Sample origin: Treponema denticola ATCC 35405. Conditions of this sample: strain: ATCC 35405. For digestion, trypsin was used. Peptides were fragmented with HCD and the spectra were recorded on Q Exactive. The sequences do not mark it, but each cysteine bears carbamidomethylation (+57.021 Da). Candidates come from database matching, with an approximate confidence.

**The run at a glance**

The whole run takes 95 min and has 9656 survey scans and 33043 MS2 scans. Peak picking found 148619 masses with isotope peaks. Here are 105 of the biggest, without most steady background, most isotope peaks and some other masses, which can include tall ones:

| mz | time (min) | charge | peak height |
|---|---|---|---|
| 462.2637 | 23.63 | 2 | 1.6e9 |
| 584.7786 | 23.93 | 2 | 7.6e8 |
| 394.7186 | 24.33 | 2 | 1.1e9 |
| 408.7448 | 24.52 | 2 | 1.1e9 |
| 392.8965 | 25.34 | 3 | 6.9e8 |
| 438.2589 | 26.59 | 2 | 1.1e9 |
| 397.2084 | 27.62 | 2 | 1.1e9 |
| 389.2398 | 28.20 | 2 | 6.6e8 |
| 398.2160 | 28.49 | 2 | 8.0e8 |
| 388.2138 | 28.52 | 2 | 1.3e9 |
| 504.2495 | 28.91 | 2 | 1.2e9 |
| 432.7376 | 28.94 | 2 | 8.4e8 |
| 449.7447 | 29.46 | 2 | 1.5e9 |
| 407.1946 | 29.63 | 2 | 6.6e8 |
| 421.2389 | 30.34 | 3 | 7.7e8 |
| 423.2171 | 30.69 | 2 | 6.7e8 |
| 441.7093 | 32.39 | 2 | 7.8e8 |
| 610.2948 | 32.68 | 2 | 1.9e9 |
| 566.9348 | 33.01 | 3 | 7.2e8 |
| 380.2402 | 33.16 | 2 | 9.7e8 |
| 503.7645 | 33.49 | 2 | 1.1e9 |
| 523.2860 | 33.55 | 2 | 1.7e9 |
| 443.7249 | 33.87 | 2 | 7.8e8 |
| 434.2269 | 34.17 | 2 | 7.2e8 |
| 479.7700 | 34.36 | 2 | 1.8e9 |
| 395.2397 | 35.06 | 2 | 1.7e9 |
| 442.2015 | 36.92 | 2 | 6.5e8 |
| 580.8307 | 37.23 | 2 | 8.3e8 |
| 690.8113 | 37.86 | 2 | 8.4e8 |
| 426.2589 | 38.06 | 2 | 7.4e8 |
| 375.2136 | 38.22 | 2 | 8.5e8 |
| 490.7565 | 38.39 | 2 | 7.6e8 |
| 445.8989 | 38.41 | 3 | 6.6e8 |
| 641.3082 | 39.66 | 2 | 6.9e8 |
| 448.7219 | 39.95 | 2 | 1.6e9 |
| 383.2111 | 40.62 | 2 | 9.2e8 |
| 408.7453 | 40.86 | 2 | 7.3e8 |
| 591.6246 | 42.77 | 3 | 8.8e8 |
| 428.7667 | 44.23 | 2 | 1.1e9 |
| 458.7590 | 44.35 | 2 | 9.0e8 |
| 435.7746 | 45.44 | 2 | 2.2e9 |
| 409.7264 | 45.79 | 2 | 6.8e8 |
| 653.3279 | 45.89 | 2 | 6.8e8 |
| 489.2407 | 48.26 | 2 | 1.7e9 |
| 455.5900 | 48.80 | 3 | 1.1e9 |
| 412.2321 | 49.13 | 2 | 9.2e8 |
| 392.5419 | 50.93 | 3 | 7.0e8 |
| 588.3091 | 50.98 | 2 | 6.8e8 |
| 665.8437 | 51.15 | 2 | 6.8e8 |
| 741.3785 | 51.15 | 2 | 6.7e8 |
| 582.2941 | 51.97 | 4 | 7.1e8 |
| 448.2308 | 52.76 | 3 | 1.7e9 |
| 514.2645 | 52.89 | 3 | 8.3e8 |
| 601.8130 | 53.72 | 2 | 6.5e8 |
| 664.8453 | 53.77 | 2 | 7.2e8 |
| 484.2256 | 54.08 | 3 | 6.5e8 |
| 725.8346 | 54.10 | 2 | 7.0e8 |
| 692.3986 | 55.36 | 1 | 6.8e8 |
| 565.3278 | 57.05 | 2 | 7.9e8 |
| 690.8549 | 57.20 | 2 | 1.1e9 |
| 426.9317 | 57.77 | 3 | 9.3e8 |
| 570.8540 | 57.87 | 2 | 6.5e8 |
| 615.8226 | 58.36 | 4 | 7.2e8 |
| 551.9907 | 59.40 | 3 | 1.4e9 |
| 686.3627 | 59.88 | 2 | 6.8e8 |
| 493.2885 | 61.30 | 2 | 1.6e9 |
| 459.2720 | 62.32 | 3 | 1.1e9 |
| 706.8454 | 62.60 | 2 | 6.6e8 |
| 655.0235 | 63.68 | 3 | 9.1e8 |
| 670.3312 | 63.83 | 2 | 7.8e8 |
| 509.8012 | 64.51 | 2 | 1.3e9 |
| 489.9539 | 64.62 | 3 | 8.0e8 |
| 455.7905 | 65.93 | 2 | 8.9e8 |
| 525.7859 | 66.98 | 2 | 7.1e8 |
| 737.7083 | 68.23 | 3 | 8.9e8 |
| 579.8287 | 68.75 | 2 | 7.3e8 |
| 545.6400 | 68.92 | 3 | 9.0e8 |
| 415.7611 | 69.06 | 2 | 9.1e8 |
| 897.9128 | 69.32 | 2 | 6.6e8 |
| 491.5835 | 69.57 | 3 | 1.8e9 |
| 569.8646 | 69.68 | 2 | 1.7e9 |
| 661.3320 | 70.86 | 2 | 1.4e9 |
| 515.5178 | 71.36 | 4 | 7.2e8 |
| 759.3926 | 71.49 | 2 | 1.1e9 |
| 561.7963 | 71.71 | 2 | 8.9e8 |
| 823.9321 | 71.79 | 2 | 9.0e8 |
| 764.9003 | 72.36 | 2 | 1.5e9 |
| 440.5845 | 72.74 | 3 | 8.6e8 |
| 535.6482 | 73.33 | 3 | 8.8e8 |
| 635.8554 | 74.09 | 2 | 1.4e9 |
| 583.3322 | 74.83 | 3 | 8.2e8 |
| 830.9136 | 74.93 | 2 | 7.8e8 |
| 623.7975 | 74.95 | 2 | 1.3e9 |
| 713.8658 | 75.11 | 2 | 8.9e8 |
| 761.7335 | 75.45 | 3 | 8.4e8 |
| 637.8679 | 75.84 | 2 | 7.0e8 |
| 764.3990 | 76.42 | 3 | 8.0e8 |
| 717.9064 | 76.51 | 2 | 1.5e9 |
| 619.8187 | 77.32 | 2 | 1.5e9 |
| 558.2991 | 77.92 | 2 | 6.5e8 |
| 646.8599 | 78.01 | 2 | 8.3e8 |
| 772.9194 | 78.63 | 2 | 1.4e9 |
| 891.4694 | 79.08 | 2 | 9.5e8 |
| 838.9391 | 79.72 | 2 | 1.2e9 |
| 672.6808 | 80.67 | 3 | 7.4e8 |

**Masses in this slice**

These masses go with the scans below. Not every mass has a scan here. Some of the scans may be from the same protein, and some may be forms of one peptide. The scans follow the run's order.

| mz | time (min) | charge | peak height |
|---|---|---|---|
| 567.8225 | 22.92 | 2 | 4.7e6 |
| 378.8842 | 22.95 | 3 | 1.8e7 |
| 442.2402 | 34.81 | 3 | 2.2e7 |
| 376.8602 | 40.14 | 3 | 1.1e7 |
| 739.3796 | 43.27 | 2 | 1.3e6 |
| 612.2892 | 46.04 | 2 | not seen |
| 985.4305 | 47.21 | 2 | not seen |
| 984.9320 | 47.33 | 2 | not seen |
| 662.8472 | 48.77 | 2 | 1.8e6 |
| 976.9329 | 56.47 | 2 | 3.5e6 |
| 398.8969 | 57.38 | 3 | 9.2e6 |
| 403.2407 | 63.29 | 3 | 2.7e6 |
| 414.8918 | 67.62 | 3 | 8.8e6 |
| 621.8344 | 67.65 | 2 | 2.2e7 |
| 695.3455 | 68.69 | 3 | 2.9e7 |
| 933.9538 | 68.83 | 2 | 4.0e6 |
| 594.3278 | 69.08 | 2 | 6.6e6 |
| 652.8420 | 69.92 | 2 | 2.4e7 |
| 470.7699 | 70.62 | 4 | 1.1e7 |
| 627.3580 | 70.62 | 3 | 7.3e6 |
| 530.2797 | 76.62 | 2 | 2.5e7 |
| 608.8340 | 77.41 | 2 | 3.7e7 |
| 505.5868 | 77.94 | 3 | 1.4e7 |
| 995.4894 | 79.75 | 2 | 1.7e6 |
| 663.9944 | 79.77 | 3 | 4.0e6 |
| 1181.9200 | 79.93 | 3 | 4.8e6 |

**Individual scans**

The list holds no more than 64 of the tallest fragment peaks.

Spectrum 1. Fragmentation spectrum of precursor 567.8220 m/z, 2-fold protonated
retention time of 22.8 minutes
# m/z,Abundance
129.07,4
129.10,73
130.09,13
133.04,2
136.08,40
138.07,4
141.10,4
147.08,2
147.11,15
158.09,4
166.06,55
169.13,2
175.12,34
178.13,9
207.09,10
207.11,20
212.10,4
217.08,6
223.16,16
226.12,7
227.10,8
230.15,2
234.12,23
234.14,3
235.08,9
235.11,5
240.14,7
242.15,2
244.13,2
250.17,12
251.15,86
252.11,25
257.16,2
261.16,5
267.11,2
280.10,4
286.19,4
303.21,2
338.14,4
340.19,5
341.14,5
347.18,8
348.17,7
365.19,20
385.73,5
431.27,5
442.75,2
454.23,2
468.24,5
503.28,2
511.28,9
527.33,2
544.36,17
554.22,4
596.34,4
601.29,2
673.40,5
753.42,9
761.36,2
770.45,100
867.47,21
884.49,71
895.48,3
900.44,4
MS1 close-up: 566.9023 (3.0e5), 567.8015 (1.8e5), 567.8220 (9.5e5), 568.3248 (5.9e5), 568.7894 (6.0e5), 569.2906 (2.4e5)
Proposed sequence: IHNPELQKR
Certainty: almost certain, 99%
Peaks accounted for: y(1)-NH3 158.09, y(1) 175.12, NP internal 212.10, a(2) 223.16, PE internal 227.10, LQ internal 242.15, b(2) 251.15, HN internal 252.11, QK internal 257.16, y(2)-NH3 286.19, y(2) 303.21, PEL internal 340.19, NPE internal 341.14, b(3)-H2O 347.18, b(3)-NH3 348.17, b(3) 365.19, y(6)^2 385.73, y(3) 431.27, y(7)^2 442.75, NPEL internal 454.23, PELQ internal 468.24, y(8)^2 511.28, y(4)-NH3 527.33, y(4) 544.36, PELQK internal 596.34, y(5) 673.40, y(6)-NH3 753.42, y(6) 770.45, y(7)-NH3 867.47, y(7) 884.49

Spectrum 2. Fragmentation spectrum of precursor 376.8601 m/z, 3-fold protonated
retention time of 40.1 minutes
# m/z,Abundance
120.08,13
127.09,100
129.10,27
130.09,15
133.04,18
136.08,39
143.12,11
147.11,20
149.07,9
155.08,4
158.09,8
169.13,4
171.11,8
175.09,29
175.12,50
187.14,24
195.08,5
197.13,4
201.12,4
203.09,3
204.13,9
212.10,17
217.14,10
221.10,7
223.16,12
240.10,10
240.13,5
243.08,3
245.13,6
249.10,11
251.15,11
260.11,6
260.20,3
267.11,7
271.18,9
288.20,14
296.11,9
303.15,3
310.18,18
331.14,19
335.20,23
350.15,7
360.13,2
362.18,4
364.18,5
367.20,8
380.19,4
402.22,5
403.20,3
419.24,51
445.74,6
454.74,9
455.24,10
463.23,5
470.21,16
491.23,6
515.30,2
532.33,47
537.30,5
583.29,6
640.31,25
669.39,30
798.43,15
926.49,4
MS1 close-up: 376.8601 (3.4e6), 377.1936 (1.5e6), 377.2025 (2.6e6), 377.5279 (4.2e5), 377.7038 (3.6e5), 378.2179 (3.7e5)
Proposed sequence: AMQEHIMLR
Certainty: almost certain, 99%
Peaks accounted for: y(1)-NH3 158.09, a(2) 175.09, y(1) 175.12, b(2) 203.09, y(2)-NH3 271.18, y(2) 288.20, a(3) 303.15, b(3) 331.14, y(5)^2 335.20, EHI-H2O internal 362.18, EHI internal 380.19, y(3)-NH3 402.22, y(3) 419.24, y(7)-H2O^2 454.74, y(7)-NH3^2 455.24, y(4)-NH3 515.30, y(4) 532.33, y(5) 669.39, y(6) 798.43, y(7) 926.49

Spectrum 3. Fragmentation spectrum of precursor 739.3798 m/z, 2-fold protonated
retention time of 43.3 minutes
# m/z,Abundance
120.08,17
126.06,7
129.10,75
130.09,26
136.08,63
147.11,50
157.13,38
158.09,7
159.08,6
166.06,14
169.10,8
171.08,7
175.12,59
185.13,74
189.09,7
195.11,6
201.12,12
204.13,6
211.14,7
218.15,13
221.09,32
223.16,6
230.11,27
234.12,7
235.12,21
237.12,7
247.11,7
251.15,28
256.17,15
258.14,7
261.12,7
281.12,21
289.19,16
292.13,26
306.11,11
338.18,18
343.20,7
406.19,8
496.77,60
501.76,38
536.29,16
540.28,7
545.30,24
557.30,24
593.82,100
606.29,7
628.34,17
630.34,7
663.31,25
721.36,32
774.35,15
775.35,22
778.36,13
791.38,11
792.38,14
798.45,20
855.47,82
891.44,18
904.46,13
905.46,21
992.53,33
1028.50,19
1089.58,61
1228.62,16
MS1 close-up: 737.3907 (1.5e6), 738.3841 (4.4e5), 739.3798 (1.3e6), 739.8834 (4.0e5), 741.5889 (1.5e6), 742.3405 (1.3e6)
Proposed sequence: YGAPPHGGIAPGLDR
Certainty: almost certain, 99%
Peaks accounted for: imm(Y) 136.08, IA-CO internal 157.13, y(1)-NH3 158.09, AP internal 169.10, y(1) 175.12, IA internal 185.13, PP internal 195.11, b(2) 221.09, PH internal 235.12, b(3) 292.13, y(10)^2 496.77, y(11)-H2O^2 536.29, y(11)^2 545.30, y(12)^2 593.82, y(6) 628.34, y(8) 798.45, y(9) 855.47, y(10) 992.53, y(11) 1089.58

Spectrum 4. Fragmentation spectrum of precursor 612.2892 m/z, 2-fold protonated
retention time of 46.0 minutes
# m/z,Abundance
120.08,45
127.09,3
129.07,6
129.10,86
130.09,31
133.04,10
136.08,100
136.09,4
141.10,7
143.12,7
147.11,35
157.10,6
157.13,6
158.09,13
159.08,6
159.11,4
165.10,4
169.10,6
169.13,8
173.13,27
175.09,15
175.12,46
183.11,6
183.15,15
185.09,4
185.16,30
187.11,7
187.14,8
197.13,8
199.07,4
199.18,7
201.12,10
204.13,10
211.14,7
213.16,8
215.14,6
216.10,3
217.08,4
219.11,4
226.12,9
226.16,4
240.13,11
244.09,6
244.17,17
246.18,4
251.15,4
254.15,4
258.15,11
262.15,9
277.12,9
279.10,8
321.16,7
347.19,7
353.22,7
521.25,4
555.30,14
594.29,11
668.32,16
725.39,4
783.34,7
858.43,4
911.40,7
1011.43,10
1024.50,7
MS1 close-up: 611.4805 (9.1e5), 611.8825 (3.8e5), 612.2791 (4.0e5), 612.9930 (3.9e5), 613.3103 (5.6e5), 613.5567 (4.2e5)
Proposed sequence: unassigned

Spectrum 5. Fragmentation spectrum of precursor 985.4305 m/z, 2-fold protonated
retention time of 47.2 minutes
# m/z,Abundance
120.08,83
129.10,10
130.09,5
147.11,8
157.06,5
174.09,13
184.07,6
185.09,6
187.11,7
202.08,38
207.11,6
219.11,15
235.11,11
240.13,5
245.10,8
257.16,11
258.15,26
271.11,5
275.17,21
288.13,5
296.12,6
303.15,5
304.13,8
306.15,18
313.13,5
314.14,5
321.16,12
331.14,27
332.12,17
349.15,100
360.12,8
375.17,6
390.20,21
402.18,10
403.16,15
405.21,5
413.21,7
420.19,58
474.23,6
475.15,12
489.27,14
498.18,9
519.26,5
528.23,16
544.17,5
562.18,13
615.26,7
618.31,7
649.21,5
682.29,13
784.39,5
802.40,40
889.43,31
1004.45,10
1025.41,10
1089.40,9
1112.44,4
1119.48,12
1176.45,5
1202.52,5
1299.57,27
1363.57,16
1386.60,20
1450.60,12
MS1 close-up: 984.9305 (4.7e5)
Proposed sequence: NSFAVSPM(+15.99)DDSPSEVDQK with an M+1 precursor
Certainty: almost certain, 98%
Peaks accounted for: imm(F) 120.08, y(1)-H2O 129.10, y(1)-NH3 130.09, y(1) 147.11, a(2) 174.09, b(2)-H2O 184.07, SP internal 185.09, VS internal 187.11, b(2) 202.08, SF-CO internal 207.11, FA internal 219.11, SF internal 235.11, PM(+15.99) internal 245.10, y(2)-H2O 257.16, y(2)-NH3 258.15, y(2) 275.17, SFA-H2O internal 288.13, PSE-H2O internal 296.12, SFA internal 306.15, PSE internal 314.14, a(3) 321.16, b(3)-H2O 331.14, b(3)-NH3 332.12, b(3) 349.15, PM(+15.99)D internal 360.12, y(3) 390.20, b(4)-H2O 402.18, b(4)-NH3 403.16, SFAV internal 405.21, PSEV internal 413.21, b(4) 420.19, PM(+15.99)DD internal 475.15, y(4) 489.27, b(5) 519.26, PSEVD internal 528.23, PM(+15.99)DDS internal 562.18, y(5) 618.31, y(12)^2 682.29, y(7)-H2O 784.39, y(7) 802.40, y(8) 889.43, y(9) 1004.45, y(10) 1119.48, y(11)-CH4SO 1202.52, y(12)-CH4SO 1299.57, y(12) 1363.57, y(13)-CH4SO 1386.60, y(13) 1450.60

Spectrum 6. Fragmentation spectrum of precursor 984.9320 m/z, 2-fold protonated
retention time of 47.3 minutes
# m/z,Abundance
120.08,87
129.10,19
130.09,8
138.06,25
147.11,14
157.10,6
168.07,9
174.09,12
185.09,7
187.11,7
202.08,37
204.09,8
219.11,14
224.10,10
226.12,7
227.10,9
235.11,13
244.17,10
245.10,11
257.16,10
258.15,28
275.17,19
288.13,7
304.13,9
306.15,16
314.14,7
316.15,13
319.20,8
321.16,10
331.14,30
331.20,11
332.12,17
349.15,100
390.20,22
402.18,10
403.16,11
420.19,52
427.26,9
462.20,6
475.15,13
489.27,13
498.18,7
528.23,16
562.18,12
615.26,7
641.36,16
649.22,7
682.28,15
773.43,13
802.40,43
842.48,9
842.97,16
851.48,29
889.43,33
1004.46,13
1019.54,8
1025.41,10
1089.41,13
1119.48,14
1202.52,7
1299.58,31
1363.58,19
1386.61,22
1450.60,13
Proposed sequence: NSFAVSPM(+15.99)DDSPSEVDQK
Certainty: almost certain, 99%
Peaks accounted for: imm(F) 120.08, y(1)-H2O 129.10, y(1)-NH3 130.09, y(1) 147.11, SP-CO internal 157.10, a(2) 174.09, SP internal 185.09, VS internal 187.11, b(2) 202.08, FA internal 219.11, SF internal 235.11, PM(+15.99) internal 245.10, y(2)-H2O 257.16, y(2)-NH3 258.15, y(2) 275.17, SFA-H2O internal 288.13, SFA internal 306.15, PSE internal 314.14, SEV internal 316.15, a(3) 321.16, b(3)-H2O 331.14, b(3)-NH3 332.12, b(3) 349.15, y(3) 390.20, b(4)-H2O 402.18, b(4)-NH3 403.16, b(4) 420.19, PM(+15.99)DD internal 475.15, y(4) 489.27, PSEVD internal 528.23, PM(+15.99)DDS internal 562.18, y(12)^2 682.28, y(7) 802.40, y(8) 889.43, y(9) 1004.46, y(10) 1119.48, y(11)-CH4SO 1202.52, y(12)-CH4SO 1299.58, y(12) 1363.58, y(13)-CH4SO 1386.61, y(13) 1450.60

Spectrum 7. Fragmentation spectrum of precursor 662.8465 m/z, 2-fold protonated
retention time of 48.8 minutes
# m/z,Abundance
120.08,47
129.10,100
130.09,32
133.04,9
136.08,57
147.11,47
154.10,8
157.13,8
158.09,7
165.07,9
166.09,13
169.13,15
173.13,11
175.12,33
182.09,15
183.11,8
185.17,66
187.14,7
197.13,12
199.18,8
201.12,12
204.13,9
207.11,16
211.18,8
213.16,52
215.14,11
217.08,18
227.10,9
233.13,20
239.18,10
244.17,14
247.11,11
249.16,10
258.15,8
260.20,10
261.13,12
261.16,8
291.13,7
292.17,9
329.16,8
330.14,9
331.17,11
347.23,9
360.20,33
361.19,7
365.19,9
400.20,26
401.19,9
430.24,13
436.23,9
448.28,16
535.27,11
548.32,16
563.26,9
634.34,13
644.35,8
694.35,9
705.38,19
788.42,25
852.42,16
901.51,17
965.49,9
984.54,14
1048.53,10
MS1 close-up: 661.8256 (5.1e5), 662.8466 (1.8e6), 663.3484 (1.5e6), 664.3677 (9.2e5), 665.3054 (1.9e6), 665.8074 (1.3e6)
Proposed sequence: IVM(+15.99)IM(+15.99)AGETSIK
Certainty: almost certain, 99%
Peaks accounted for: y(1)-H2O 129.10, y(1)-NH3 130.09, y(1) 147.11, a(2) 185.17, b(2) 213.16, y(2) 260.20, y(3) 347.23, b(3) 360.20, y(4) 448.28, y(6) 634.34, y(7) 705.38, y(8)-CH4SO 788.42, y(8) 852.42, y(9)-CH4SO 901.51, y(9) 965.49, y(10)-CH4SO 1048.53

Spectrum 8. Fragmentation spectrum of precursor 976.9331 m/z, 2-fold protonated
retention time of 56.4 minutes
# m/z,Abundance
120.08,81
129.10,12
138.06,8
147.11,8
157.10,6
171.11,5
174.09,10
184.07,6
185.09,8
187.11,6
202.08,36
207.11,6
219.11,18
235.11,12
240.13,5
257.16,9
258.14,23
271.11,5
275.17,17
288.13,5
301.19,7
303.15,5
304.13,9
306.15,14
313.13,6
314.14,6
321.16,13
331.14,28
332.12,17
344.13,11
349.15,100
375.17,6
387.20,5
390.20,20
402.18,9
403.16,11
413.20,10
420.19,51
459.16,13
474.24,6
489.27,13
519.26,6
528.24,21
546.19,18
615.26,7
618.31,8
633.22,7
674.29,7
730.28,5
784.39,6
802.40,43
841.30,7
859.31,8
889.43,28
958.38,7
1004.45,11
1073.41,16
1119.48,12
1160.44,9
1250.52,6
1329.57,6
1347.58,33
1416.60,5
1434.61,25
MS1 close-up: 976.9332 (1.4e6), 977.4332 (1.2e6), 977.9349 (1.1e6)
Against scan 6, the neutral mass is about 16.00 Da lighter. Recurring here: that scan's y(1), y(2), y(3), y(4), y(7), y(8), y(9) and y(10). Moved by the same mass, divided by the ion's charge: that scan's y(12) to 1347.58, y(12)^2 to 674.29, y(13) to 1434.61.
Proposed sequence: NSFAVSPMDDSPSEVDQK
Certainty: almost certain, 99%
Peaks accounted for: imm(F) 120.08, y(1)-H2O 129.10, y(1) 147.11, SP-CO internal 157.10, AV internal 171.11, a(2) 174.09, b(2)-H2O 184.07, SP internal 185.09, VS internal 187.11, b(2) 202.08, SF-CO internal 207.11, FA internal 219.11, SF internal 235.11, y(2)-H2O 257.16, y(2)-NH3 258.14, y(2) 275.17, SFA-H2O internal 288.13, SFA internal 306.15, a(3) 321.16, b(3)-H2O 331.14, b(3)-NH3 332.12, PMD internal 344.13, b(3) 349.15, y(3) 390.20, b(4)-H2O 402.18, PSEV internal 413.20, b(4) 420.19, PMDD internal 459.16, y(4) 489.27, b(5) 519.26, PMDDS internal 546.19, y(5) 618.31, y(12)^2 674.29, y(7)-H2O 784.39, y(7) 802.40, y(8) 889.43, y(9) 1004.45, y(10) 1119.48, y(11) 1250.52, y(12)-H2O 1329.57, y(12) 1347.58, y(13)-H2O 1416.60, y(13) 1434.61

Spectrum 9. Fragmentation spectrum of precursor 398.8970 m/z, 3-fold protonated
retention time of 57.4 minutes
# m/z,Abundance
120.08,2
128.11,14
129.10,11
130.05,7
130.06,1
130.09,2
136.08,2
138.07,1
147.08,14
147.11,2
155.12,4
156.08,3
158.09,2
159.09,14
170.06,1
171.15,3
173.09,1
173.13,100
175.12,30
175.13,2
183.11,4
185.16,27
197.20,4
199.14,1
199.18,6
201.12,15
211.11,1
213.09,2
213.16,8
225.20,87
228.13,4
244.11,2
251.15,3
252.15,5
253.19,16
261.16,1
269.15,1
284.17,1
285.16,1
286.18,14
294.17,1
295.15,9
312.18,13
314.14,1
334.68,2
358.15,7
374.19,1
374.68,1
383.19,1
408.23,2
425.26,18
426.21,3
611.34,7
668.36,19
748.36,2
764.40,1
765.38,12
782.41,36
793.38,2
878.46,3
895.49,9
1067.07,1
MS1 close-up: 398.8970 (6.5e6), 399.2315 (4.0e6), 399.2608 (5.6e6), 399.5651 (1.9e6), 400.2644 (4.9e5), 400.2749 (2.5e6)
Proposed sequence: TVVLNGWIHR
Certainty: almost certain, 99%
Peaks accounted for: y(1)-NH3 158.09, imm(W) 159.09, VV-CO internal 171.15, a(2) 173.13, y(1) 175.12, b(2)-H2O 183.11, VL-CO internal 185.16, VV internal 199.14, b(2) 201.12, VL internal 213.16, LN internal 228.13, GW internal 244.11, IH internal 251.15, LNG internal 285.16, y(2)-H2O 294.17, y(2)-NH3 295.15, y(2) 312.18, y(5)^2 334.68, NGW internal 358.15, y(6)-NH3^2 383.19, y(3)-NH3 408.23, y(3) 425.26, y(4) 611.34, y(5) 668.36, y(6)-NH3 765.38, y(6) 782.41, y(7)-NH3 878.46, y(7) 895.49

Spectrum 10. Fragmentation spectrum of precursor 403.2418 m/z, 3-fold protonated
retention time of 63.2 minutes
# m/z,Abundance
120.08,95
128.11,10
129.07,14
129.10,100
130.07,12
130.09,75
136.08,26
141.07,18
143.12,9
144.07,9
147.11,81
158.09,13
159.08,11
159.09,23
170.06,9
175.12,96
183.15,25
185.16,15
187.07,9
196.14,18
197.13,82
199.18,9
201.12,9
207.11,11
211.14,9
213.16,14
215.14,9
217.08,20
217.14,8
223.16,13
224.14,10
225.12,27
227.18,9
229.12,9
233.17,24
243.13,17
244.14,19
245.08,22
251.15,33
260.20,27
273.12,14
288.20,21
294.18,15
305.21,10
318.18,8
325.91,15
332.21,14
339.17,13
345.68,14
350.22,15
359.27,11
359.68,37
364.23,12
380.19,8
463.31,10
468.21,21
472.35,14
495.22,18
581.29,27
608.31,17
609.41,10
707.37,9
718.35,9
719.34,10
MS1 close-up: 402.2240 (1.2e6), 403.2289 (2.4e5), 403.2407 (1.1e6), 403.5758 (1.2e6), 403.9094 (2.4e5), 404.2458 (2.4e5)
Proposed sequence: QLDELHLVIK
Certainty: highly likely, 90%
Peaks accounted for: y(1)-H2O 129.10, y(1)-NH3 130.09, y(1) 147.11, b(2)-H2O 224.14, b(2)-NH3 225.12, y(2) 260.20, y(5)^2 305.21, b(3)-H2O 339.17, HLV internal 350.22, y(3) 359.27, b(6)-H2O^2 359.68, LHL internal 364.23, ELH internal 380.19, LHLV internal 463.31, b(4)-H2O 468.21, y(4) 472.35, DELH internal 495.22, b(5)-H2O 581.29, y(5) 609.41, b(6)-H2O 718.35, b(6)-NH3 719.34

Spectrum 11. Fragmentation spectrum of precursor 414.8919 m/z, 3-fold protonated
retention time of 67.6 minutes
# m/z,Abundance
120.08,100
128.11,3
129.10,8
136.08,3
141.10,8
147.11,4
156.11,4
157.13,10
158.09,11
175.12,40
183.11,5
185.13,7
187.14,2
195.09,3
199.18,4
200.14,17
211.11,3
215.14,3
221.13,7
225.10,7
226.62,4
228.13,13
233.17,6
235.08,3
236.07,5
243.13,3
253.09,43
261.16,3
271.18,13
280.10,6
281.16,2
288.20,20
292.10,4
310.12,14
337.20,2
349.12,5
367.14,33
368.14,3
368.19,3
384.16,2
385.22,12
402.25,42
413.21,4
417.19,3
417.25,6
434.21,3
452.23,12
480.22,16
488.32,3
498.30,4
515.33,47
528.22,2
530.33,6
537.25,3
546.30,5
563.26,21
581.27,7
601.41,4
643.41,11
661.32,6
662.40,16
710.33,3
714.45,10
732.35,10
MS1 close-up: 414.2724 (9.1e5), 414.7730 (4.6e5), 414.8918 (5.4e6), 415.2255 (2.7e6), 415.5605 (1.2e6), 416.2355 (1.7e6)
Proposed sequence: DHGGITFLNLR
Certainty: almost certain, 99%
Peaks accounted for: imm(F) 120.08, y(1)-NH3 158.09, y(1) 175.12, IT-CO internal 187.14, HG internal 195.09, LN-CO internal 200.14, IT internal 215.14, a(2) 225.10, LN internal 228.13, FL-CO internal 233.17, b(2)-H2O 235.08, b(2) 253.09, FL internal 261.16, y(2)-NH3 271.18, y(2) 288.20, b(3)-H2O 292.10, b(3) 310.12, b(4)-H2O 349.12, b(4) 367.14, y(3)-NH3 385.22, y(3) 402.25, a(5) 452.23, b(5) 480.22, y(4)-NH3 498.30, y(4) 515.33, b(6)-H2O 563.26, b(6) 581.27, y(5) 662.40, b(7)-H2O 710.33

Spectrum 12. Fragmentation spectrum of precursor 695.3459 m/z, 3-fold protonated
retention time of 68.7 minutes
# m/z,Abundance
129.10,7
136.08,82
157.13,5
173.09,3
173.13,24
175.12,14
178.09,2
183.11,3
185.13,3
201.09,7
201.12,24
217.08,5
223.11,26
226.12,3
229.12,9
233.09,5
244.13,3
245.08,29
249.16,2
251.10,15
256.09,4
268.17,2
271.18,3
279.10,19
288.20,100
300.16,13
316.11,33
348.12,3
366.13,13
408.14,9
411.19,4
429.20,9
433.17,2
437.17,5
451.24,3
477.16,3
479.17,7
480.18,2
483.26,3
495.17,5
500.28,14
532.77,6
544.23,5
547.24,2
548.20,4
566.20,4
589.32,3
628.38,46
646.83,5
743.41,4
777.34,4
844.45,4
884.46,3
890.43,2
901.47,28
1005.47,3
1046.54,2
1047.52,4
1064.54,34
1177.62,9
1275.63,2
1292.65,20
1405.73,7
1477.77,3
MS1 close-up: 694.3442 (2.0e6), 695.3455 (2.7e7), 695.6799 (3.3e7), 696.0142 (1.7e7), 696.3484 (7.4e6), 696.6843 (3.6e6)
Proposed sequence: ISYDEAIDIYGTDKPDLR
Certainty: almost certain, 99%
Peaks accounted for: imm(Y) 136.08, AI-CO internal 157.13, EA-CO internal 173.09, a(2) 173.13, y(1) 175.12, b(2)-H2O 183.11, AI internal 185.13, EA internal 201.09, b(2) 201.12, TD internal 217.08, SY-CO internal 223.11, ID internal 229.12, SY-H2O internal 233.09, DK internal 244.13, DE internal 245.08, SY internal 251.10, y(2)-NH3 271.18, YD internal 279.10, y(2) 288.20, AID internal 300.16, DEA internal 316.11, SYD-H2O internal 348.12, SYD internal 366.13, YDE internal 408.14, DEAI internal 429.20, YGTD internal 437.17, y(8)^2 451.24, y(4)-NH3 483.26, SYDE internal 495.17, y(4) 500.28, y(9)^2 532.77, y(10)^2 589.32, y(5) 628.38, y(11)^2 646.83, y(6) 743.41, y(7) 844.45, y(8)-NH3 884.46, y(8) 901.47, y(9) 1064.54, y(10) 1177.62, y(11)-NH3 1275.63, y(11) 1292.65, y(12) 1405.73

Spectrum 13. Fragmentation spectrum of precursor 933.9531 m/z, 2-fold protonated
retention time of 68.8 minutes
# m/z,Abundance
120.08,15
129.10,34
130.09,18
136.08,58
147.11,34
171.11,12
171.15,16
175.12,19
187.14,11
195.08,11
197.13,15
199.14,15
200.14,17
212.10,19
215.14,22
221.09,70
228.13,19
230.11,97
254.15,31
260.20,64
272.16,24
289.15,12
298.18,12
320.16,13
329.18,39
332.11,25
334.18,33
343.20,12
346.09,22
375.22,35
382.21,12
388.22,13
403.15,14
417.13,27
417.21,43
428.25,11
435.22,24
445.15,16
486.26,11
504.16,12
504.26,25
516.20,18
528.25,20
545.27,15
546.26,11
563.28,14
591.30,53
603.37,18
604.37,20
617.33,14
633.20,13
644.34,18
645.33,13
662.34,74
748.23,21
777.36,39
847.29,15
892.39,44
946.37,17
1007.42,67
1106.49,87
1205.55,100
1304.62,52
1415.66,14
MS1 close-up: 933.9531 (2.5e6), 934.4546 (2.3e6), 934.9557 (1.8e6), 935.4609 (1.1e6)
Proposed sequence: YGLTQVVVDDDASEDLK
Certainty: almost certain, 99%
Peaks accounted for: y(1)-H2O 129.10, y(1)-NH3 130.09, imm(Y) 136.08, y(1) 147.11, GL internal 171.11, VV-CO internal 171.15, LT-CO internal 187.14, LT-H2O internal 197.13, VV internal 199.14, QV-CO internal 200.14, TQ-H2O internal 212.10, LT internal 215.14, b(2) 221.09, QV internal 228.13, TQ internal 230.11, GLT-H2O internal 254.15, y(2) 260.20, GLT internal 272.16, TQV internal 329.18, SED internal 332.11, b(3) 334.18, LTQ internal 343.20, DDD internal 346.09, y(3) 375.22, DASE internal 403.15, DDDA internal 417.13, b(4)-H2O 417.21, TQVV internal 428.25, b(4) 435.22, y(4)-H2O 486.26, y(4) 504.26, b(5)-H2O 545.27, b(5)-NH3 546.26, b(5) 563.28, y(5) 591.30, b(6)-H2O 644.34, b(6)-NH3 645.33, y(7) 777.36, y(8) 892.39, y(9) 1007.42, y(10) 1106.49, y(12) 1304.62, y(13)-NH3 1415.66

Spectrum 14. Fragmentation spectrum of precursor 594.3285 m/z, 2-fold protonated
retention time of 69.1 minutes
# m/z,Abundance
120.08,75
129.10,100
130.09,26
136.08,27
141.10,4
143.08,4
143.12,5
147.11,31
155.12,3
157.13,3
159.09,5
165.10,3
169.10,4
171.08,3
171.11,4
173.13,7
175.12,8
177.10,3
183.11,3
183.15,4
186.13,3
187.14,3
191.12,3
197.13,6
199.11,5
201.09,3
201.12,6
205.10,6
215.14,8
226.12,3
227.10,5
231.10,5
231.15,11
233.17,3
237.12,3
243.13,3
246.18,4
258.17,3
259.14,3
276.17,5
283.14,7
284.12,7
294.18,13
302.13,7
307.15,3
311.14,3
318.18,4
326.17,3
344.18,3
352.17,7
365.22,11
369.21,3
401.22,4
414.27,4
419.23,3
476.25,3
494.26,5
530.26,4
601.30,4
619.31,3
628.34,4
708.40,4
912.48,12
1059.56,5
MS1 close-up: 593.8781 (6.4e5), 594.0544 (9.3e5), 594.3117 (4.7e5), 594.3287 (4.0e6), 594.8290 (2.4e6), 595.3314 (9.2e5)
Proposed sequence: KFGFLTEAFK
Certainty: almost certain, 99%
Peaks accounted for: imm(F) 120.08, y(1)-H2O 129.10, y(1)-NH3 130.09, y(1) 147.11, b(2)-NH3 259.14, b(2) 276.17, TEA-H2O internal 284.12, y(2) 294.18, TEA internal 302.13, GFL internal 318.18, LTE-H2O internal 326.17, LTE internal 344.18, FGF internal 352.17, y(3) 365.22, y(7)-H2O^2 419.23, y(4)-H2O 476.25, y(4) 494.26, y(6) 708.40, y(8) 912.48, y(9) 1059.56

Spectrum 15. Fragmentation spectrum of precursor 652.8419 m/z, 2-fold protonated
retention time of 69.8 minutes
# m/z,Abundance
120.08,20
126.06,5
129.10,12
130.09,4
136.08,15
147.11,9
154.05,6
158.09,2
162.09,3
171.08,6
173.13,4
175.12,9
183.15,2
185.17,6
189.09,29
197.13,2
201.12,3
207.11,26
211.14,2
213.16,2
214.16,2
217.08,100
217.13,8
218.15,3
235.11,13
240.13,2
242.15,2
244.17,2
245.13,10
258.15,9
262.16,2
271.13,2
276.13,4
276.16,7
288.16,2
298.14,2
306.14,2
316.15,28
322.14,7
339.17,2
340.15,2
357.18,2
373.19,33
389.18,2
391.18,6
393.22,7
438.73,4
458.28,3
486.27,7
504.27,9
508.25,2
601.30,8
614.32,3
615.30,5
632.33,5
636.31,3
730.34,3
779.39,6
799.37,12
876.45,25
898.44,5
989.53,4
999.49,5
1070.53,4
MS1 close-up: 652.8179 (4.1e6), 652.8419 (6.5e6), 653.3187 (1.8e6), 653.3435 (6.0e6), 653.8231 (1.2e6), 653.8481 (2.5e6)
Proposed sequence: SEVLPFQIDEK
Certainty: almost certain, 99%
Peaks accounted for: imm(F) 120.08, y(1)-H2O 129.10, y(1)-NH3 130.09, y(1) 147.11, LP-CO internal 183.15, VL-CO internal 185.17, a(2) 189.09, LP internal 211.14, VL internal 213.16, QI-CO internal 214.16, b(2) 217.08, PF-CO internal 217.13, QI internal 242.15, PF internal 245.13, y(2)-H2O 258.15, FQ internal 276.13, y(2) 276.16, a(3) 288.16, b(3)-H2O 298.14, b(3) 316.15, QID internal 357.18, PFQ internal 373.19, y(3) 391.18, y(7)^2 438.73, LPFQ internal 486.27, y(4) 504.27, PFQID internal 601.30, y(5)-H2O 614.32, y(5)-NH3 615.30, y(5) 632.33, PFQIDE internal 730.34, y(6) 779.39, y(7) 876.45, y(8) 989.53

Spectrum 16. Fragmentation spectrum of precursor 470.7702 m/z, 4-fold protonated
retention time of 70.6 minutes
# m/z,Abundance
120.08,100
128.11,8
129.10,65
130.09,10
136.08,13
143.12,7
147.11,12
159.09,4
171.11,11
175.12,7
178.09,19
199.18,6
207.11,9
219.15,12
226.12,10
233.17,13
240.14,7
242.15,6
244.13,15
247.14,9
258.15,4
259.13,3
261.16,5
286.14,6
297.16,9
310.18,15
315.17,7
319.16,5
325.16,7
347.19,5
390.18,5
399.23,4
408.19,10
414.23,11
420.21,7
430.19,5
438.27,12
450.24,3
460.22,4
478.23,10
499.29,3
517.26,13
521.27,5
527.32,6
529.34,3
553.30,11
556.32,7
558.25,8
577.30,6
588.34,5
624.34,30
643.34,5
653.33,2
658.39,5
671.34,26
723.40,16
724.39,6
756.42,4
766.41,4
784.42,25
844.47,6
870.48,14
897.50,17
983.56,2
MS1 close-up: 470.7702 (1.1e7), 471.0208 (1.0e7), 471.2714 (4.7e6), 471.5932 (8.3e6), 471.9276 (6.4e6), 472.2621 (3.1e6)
Proposed sequence: LGAEKGDLILFVADKYK
Certainty: almost certain, 99%
Peaks accounted for: imm(F) 120.08, y(1)-H2O 129.10, y(1)-NH3 130.09, imm(Y) 136.08, a(2) 143.12, y(1) 147.11, b(2) 171.11, FV-CO internal 219.15, LF-CO internal 233.17, EK-H2O internal 240.14, b(3) 242.15, DK internal 244.13, FV internal 247.14, EK internal 258.15, LF internal 261.16, GDL internal 286.14, EKG-H2O internal 297.16, y(2) 310.18, EKG internal 315.17, GDLI internal 399.23, KGDL internal 414.23, EKGD internal 430.19, y(3) 438.27, ADKY internal 478.23, b(5) 499.29, y(4) 553.30, y(5) 624.34, a(7) 643.34, b(7)-H2O 653.33, b(7) 671.34, y(6) 723.40, a(8) 756.42, b(8)-H2O 766.41, b(8) 784.42, y(7) 870.48, b(9) 897.50, y(8) 983.56

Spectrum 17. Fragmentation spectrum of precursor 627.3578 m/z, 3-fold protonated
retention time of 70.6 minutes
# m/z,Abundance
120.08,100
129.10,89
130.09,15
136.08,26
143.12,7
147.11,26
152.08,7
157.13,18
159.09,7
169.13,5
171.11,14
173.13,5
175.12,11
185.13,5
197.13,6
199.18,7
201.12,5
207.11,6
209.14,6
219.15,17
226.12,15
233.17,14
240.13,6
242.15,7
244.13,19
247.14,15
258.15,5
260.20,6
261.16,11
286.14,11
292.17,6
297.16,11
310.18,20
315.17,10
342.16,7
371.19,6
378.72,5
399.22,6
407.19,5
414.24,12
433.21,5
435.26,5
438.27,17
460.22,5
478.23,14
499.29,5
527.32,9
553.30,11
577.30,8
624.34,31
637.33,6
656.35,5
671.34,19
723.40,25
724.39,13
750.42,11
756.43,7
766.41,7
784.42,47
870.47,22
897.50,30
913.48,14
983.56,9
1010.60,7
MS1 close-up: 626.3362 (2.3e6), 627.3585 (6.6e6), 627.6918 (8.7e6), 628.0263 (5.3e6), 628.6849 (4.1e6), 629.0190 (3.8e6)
The same neutral mass as scan 16, in a different charge state and at about the same time. Shared peaks include scan 16's y(1), y(2), y(3), y(4), y(5), y(6), y(7) and y(8).
Proposed sequence: LGAEKGDLILFVADKYK
Certainty: almost certain, 99%
Peaks accounted for: imm(F) 120.08, y(1)-H2O 129.10, y(1)-NH3 130.09, imm(Y) 136.08, a(2) 143.12, y(1) 147.11, b(2) 171.11, FV-CO internal 219.15, LF-CO internal 233.17, EK-H2O internal 240.13, b(3) 242.15, DK internal 244.13, FV internal 247.14, EK internal 258.15, LF internal 261.16, GDL internal 286.14, y(2)-H2O 292.17, EKG-H2O internal 297.16, y(2) 310.18, EKG internal 315.17, b(4) 371.19, GDLI internal 399.22, DKY internal 407.19, KGDL internal 414.24, FVAD internal 433.21, y(3) 438.27, ADKY internal 478.23, b(5) 499.29, y(4) 553.30, y(5) 624.34, b(7) 671.34, y(6) 723.40, a(8) 756.43, b(8)-H2O 766.41, b(8) 784.42, y(7) 870.47, b(9) 897.50, y(8) 983.56, b(10) 1010.60

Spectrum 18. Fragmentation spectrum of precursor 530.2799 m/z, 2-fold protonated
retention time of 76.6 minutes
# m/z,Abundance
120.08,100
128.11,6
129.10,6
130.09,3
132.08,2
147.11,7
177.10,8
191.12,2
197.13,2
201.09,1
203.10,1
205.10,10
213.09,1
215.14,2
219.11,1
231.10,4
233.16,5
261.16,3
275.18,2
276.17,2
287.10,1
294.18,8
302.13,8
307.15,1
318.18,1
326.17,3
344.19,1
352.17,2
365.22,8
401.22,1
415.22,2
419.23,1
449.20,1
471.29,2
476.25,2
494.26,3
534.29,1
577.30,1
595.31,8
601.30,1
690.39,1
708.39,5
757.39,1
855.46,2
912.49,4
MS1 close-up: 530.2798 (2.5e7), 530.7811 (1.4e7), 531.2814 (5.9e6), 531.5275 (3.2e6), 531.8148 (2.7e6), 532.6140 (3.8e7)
Against scan 14, the neutral mass is about 128.10 Da lighter. Recurring here: scan 14's y(1), y(2), y(3), y(4), y(6) and y(8).
Proposed sequence: FGFLTEAFK
Certainty: almost certain, 99%
Peaks accounted for: imm(F) 120.08, y(1)-H2O 129.10, y(1)-NH3 130.09, y(1) 147.11, a(2) 177.10, AF-CO internal 191.12, LT-H2O internal 197.13, EA internal 201.09, TE-CO internal 203.10, b(2) 205.10, TE-H2O internal 213.09, LT internal 215.14, AF internal 219.11, TE internal 231.10, FL-CO internal 233.16, FL internal 261.16, y(2)-H2O 276.17, y(2) 294.18, TEA internal 302.13, GFL internal 318.18, b(3) 352.17, y(3) 365.22, LTEA internal 415.22, y(7)-H2O^2 419.23, TEAF internal 449.20, y(4)-H2O 476.25, y(4) 494.26, y(5)-H2O 577.30, y(5) 595.31, y(6)-H2O 690.39, y(6) 708.39, y(7) 855.46, y(8) 912.49

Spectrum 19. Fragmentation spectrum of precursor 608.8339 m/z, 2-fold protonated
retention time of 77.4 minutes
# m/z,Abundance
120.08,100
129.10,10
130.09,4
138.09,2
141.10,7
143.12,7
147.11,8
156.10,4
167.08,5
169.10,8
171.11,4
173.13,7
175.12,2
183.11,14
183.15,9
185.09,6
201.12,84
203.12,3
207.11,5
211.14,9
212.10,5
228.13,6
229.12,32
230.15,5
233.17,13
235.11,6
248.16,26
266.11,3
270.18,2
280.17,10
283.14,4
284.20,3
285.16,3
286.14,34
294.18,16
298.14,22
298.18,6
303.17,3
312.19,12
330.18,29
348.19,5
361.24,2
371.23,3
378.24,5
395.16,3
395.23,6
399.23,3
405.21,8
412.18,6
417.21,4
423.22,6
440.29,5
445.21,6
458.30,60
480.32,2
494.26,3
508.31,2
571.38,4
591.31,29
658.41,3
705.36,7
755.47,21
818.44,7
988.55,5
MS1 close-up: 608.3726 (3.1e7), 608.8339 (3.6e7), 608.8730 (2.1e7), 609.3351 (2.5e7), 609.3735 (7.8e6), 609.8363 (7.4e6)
Proposed sequence: DLGLLNPAEFK
Certainty: almost certain, 99%
Peaks accounted for: imm(F) 120.08, y(1)-H2O 129.10, y(1)-NH3 130.09, PA-CO internal 141.10, LG-CO internal 143.12, y(1) 147.11, PA internal 169.10, LG internal 171.11, a(2) 201.12, NP internal 212.10, LN internal 228.13, b(2) 229.12, NPA internal 283.14, LGL internal 284.20, b(3) 286.14, y(2) 294.18, PAE internal 298.14, a(4) 371.23, b(4) 399.23, y(3)-H2O 405.21, NPAE internal 412.18, y(3) 423.22, PAEF internal 445.21, y(4) 494.26, y(5) 591.31, y(6) 705.36, y(7) 818.44, y(9) 988.55
Another precursor seems to contribute: ISFIPSIPITK/2 at m/z 608.37, with y(2) 248.16, b(3) 348.19, y(3) 361.24, y(4) 458.30, y(5) 571.38, y(6) 658.41, y(7) 755.47

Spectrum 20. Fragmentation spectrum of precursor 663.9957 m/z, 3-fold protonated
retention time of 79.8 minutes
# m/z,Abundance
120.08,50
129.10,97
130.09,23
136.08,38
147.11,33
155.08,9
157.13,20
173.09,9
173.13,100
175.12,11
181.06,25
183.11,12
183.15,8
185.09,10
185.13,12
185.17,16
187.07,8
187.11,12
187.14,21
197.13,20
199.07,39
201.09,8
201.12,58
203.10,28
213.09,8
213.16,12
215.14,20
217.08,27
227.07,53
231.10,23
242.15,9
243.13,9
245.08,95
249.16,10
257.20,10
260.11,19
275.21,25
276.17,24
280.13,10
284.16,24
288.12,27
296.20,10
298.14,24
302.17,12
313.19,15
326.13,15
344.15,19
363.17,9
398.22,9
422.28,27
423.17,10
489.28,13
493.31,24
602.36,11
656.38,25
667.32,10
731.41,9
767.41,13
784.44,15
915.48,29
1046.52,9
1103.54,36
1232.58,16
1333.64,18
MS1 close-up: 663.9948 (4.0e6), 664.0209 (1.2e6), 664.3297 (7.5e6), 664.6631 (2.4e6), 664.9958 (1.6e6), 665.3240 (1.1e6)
Proposed sequence: EDVLSLTEGMMQYAFKK
Certainty: almost certain, 99%
Peaks accounted for: imm(F) 120.08, y(1)-H2O 129.10, y(1)-NH3 130.09, imm(Y) 136.08, y(1) 147.11, LS-CO internal 173.13, LS-H2O internal 183.11, VL-CO internal 185.17, EG internal 187.07, LT-CO internal 187.14, LT-H2O internal 197.13, LS internal 201.12, TE-CO internal 203.10, TE-H2O internal 213.09, VL internal 213.16, LT internal 215.14, a(2) 217.08, b(2)-H2O 227.07, TE internal 231.10, b(2) 245.08, y(2)-H2O 257.20, MQ internal 260.11, y(2) 275.21, FK internal 276.17, SLT-H2O internal 284.16, TEG internal 288.12, SLT internal 302.17, b(3)-H2O 326.13, b(3) 344.15, QYA internal 363.17, y(3) 422.28, MQY internal 423.17, y(4) 493.31, y(5) 656.38, y(11)^2 667.32, y(6)-NH3 767.41, y(6) 784.44, y(7) 915.48, y(8) 1046.52, y(9) 1103.54, y(10) 1232.58, y(11) 1333.64
Another precursor seems to contribute: LFHIDVYGLAEELSLNR/3 at m/z 663.69, with y(1) 175.12, b(3) 398.22, y(4) 489.28, y(5) 602.36, y(6) 731.41

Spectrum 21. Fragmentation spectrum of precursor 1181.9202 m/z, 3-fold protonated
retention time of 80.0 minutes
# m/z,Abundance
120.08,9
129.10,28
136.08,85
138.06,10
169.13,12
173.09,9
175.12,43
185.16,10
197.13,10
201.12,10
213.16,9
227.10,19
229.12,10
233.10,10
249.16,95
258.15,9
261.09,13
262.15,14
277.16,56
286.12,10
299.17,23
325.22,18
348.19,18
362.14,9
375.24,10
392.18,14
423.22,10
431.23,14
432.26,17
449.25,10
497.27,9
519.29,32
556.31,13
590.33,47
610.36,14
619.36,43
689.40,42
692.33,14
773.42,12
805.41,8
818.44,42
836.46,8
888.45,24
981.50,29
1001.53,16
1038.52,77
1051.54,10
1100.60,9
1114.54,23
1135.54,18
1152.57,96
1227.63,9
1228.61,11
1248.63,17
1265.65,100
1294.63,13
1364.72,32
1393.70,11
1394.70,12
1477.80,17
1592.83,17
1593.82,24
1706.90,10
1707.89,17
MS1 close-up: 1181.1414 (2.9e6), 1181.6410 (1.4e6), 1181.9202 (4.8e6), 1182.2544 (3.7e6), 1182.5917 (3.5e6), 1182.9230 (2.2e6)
Proposed sequence: YIATMEENPEPVKGDLYDLVLNGYEVASGSIR with an M+1 precursor
Certainty: almost certain, 98%
Peaks accounted for: imm(Y) 136.08, PV-CO internal 169.13, AT internal 173.09, y(1) 175.12, LV-CO internal 185.16, PV internal 197.13, SI internal 201.12, LV internal 213.16, PE internal 227.10, DL internal 229.12, TM internal 233.10, a(2) 249.16, VAS internal 258.15, ME internal 261.09, b(2) 277.16, PVK internal 325.22, b(3) 348.19, TME internal 362.14, y(3) 375.24, DLY internal 392.18, PEPV internal 423.22, b(4)-H2O 431.23, y(4) 432.26, PVKGD internal 497.27, y(5) 519.29, y(6) 590.33, PVKGDL internal 610.36, y(7) 689.40, y(8) 818.44, y(9) 981.50, y(10) 1038.52, y(11)-NH3 1135.54, y(11) 1152.57, y(12)-NH3 1248.63, y(12) 1265.65, y(13) 1364.72, y(14) 1477.80, y(15) 1592.83, y(15)+i 1593.82

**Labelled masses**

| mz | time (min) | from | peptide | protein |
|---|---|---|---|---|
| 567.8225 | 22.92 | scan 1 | IHNPELQKR | aspS |
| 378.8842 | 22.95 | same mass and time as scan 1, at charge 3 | IHNPELQKR | aspS |
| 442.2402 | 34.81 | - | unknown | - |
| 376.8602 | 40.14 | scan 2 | AMQEHIMLR | aspS |
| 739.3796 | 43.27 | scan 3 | YGAPPHGGIAPGLDR | aspS |
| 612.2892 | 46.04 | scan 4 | unknown | - |
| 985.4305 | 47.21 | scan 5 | NSFAVSPM(+15.99)DDSPSEVDQK with an M+1 precursor | aspS |
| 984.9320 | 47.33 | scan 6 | NSFAVSPM(+15.99)DDSPSEVDQK | aspS |
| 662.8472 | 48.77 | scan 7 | IVM(+15.99)IM(+15.99)AGETSIK | aspS |
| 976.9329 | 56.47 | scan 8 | NSFAVSPMDDSPSEVDQK | aspS |
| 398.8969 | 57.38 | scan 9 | TVVLNGWIHR | aspS |
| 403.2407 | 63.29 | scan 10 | QLDELHLVIK | aspS |
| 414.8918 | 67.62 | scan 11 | DHGGITFLNLR | aspS |
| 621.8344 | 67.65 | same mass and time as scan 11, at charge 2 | DHGGITFLNLR | aspS |
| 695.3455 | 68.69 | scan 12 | ISYDEAIDIYGTDKPDLR | aspS |
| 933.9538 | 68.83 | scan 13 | YGLTQVVVDDDASEDLK | aspS |
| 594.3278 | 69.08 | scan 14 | KFGFLTEAFK | aspS |
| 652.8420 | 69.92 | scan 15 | SEVLPFQIDEK | aspS |
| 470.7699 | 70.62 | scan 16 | LGAEKGDLILFVADKYK | aspS |
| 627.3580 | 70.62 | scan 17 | LGAEKGDLILFVADKYK | aspS |
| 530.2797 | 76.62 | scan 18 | FGFLTEAFK | aspS |
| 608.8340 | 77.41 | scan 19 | DLGLLNPAEFK | aspS |
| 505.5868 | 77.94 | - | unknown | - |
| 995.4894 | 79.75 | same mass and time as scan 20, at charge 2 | EDVLSLTEGMMQYAFKK | aspS |
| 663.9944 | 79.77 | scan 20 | EDVLSLTEGMMQYAFKK | aspS |
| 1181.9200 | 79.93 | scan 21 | YIATMEENPEPVKGDLYDLVLNGYEVASGSIR with an M+1 precursor | aspS |

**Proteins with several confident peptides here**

- Scans 1, 2, 3, 5, 6, 7, 8, 9, 10, 11, 12, 13, 14, 15, 16, 17, 18, 19, 20 and 21: 17 peptides of Aspartate--tRNA(Asp/Asn) ligase (aspS, Q73MC2). These scans cover residues 21-30, 33-43, 46-62, 110-120, 140-148, 249-265, 278-295, 388-404, 420-430, 463-503, 518-554 and 562-589 of its 590 residues.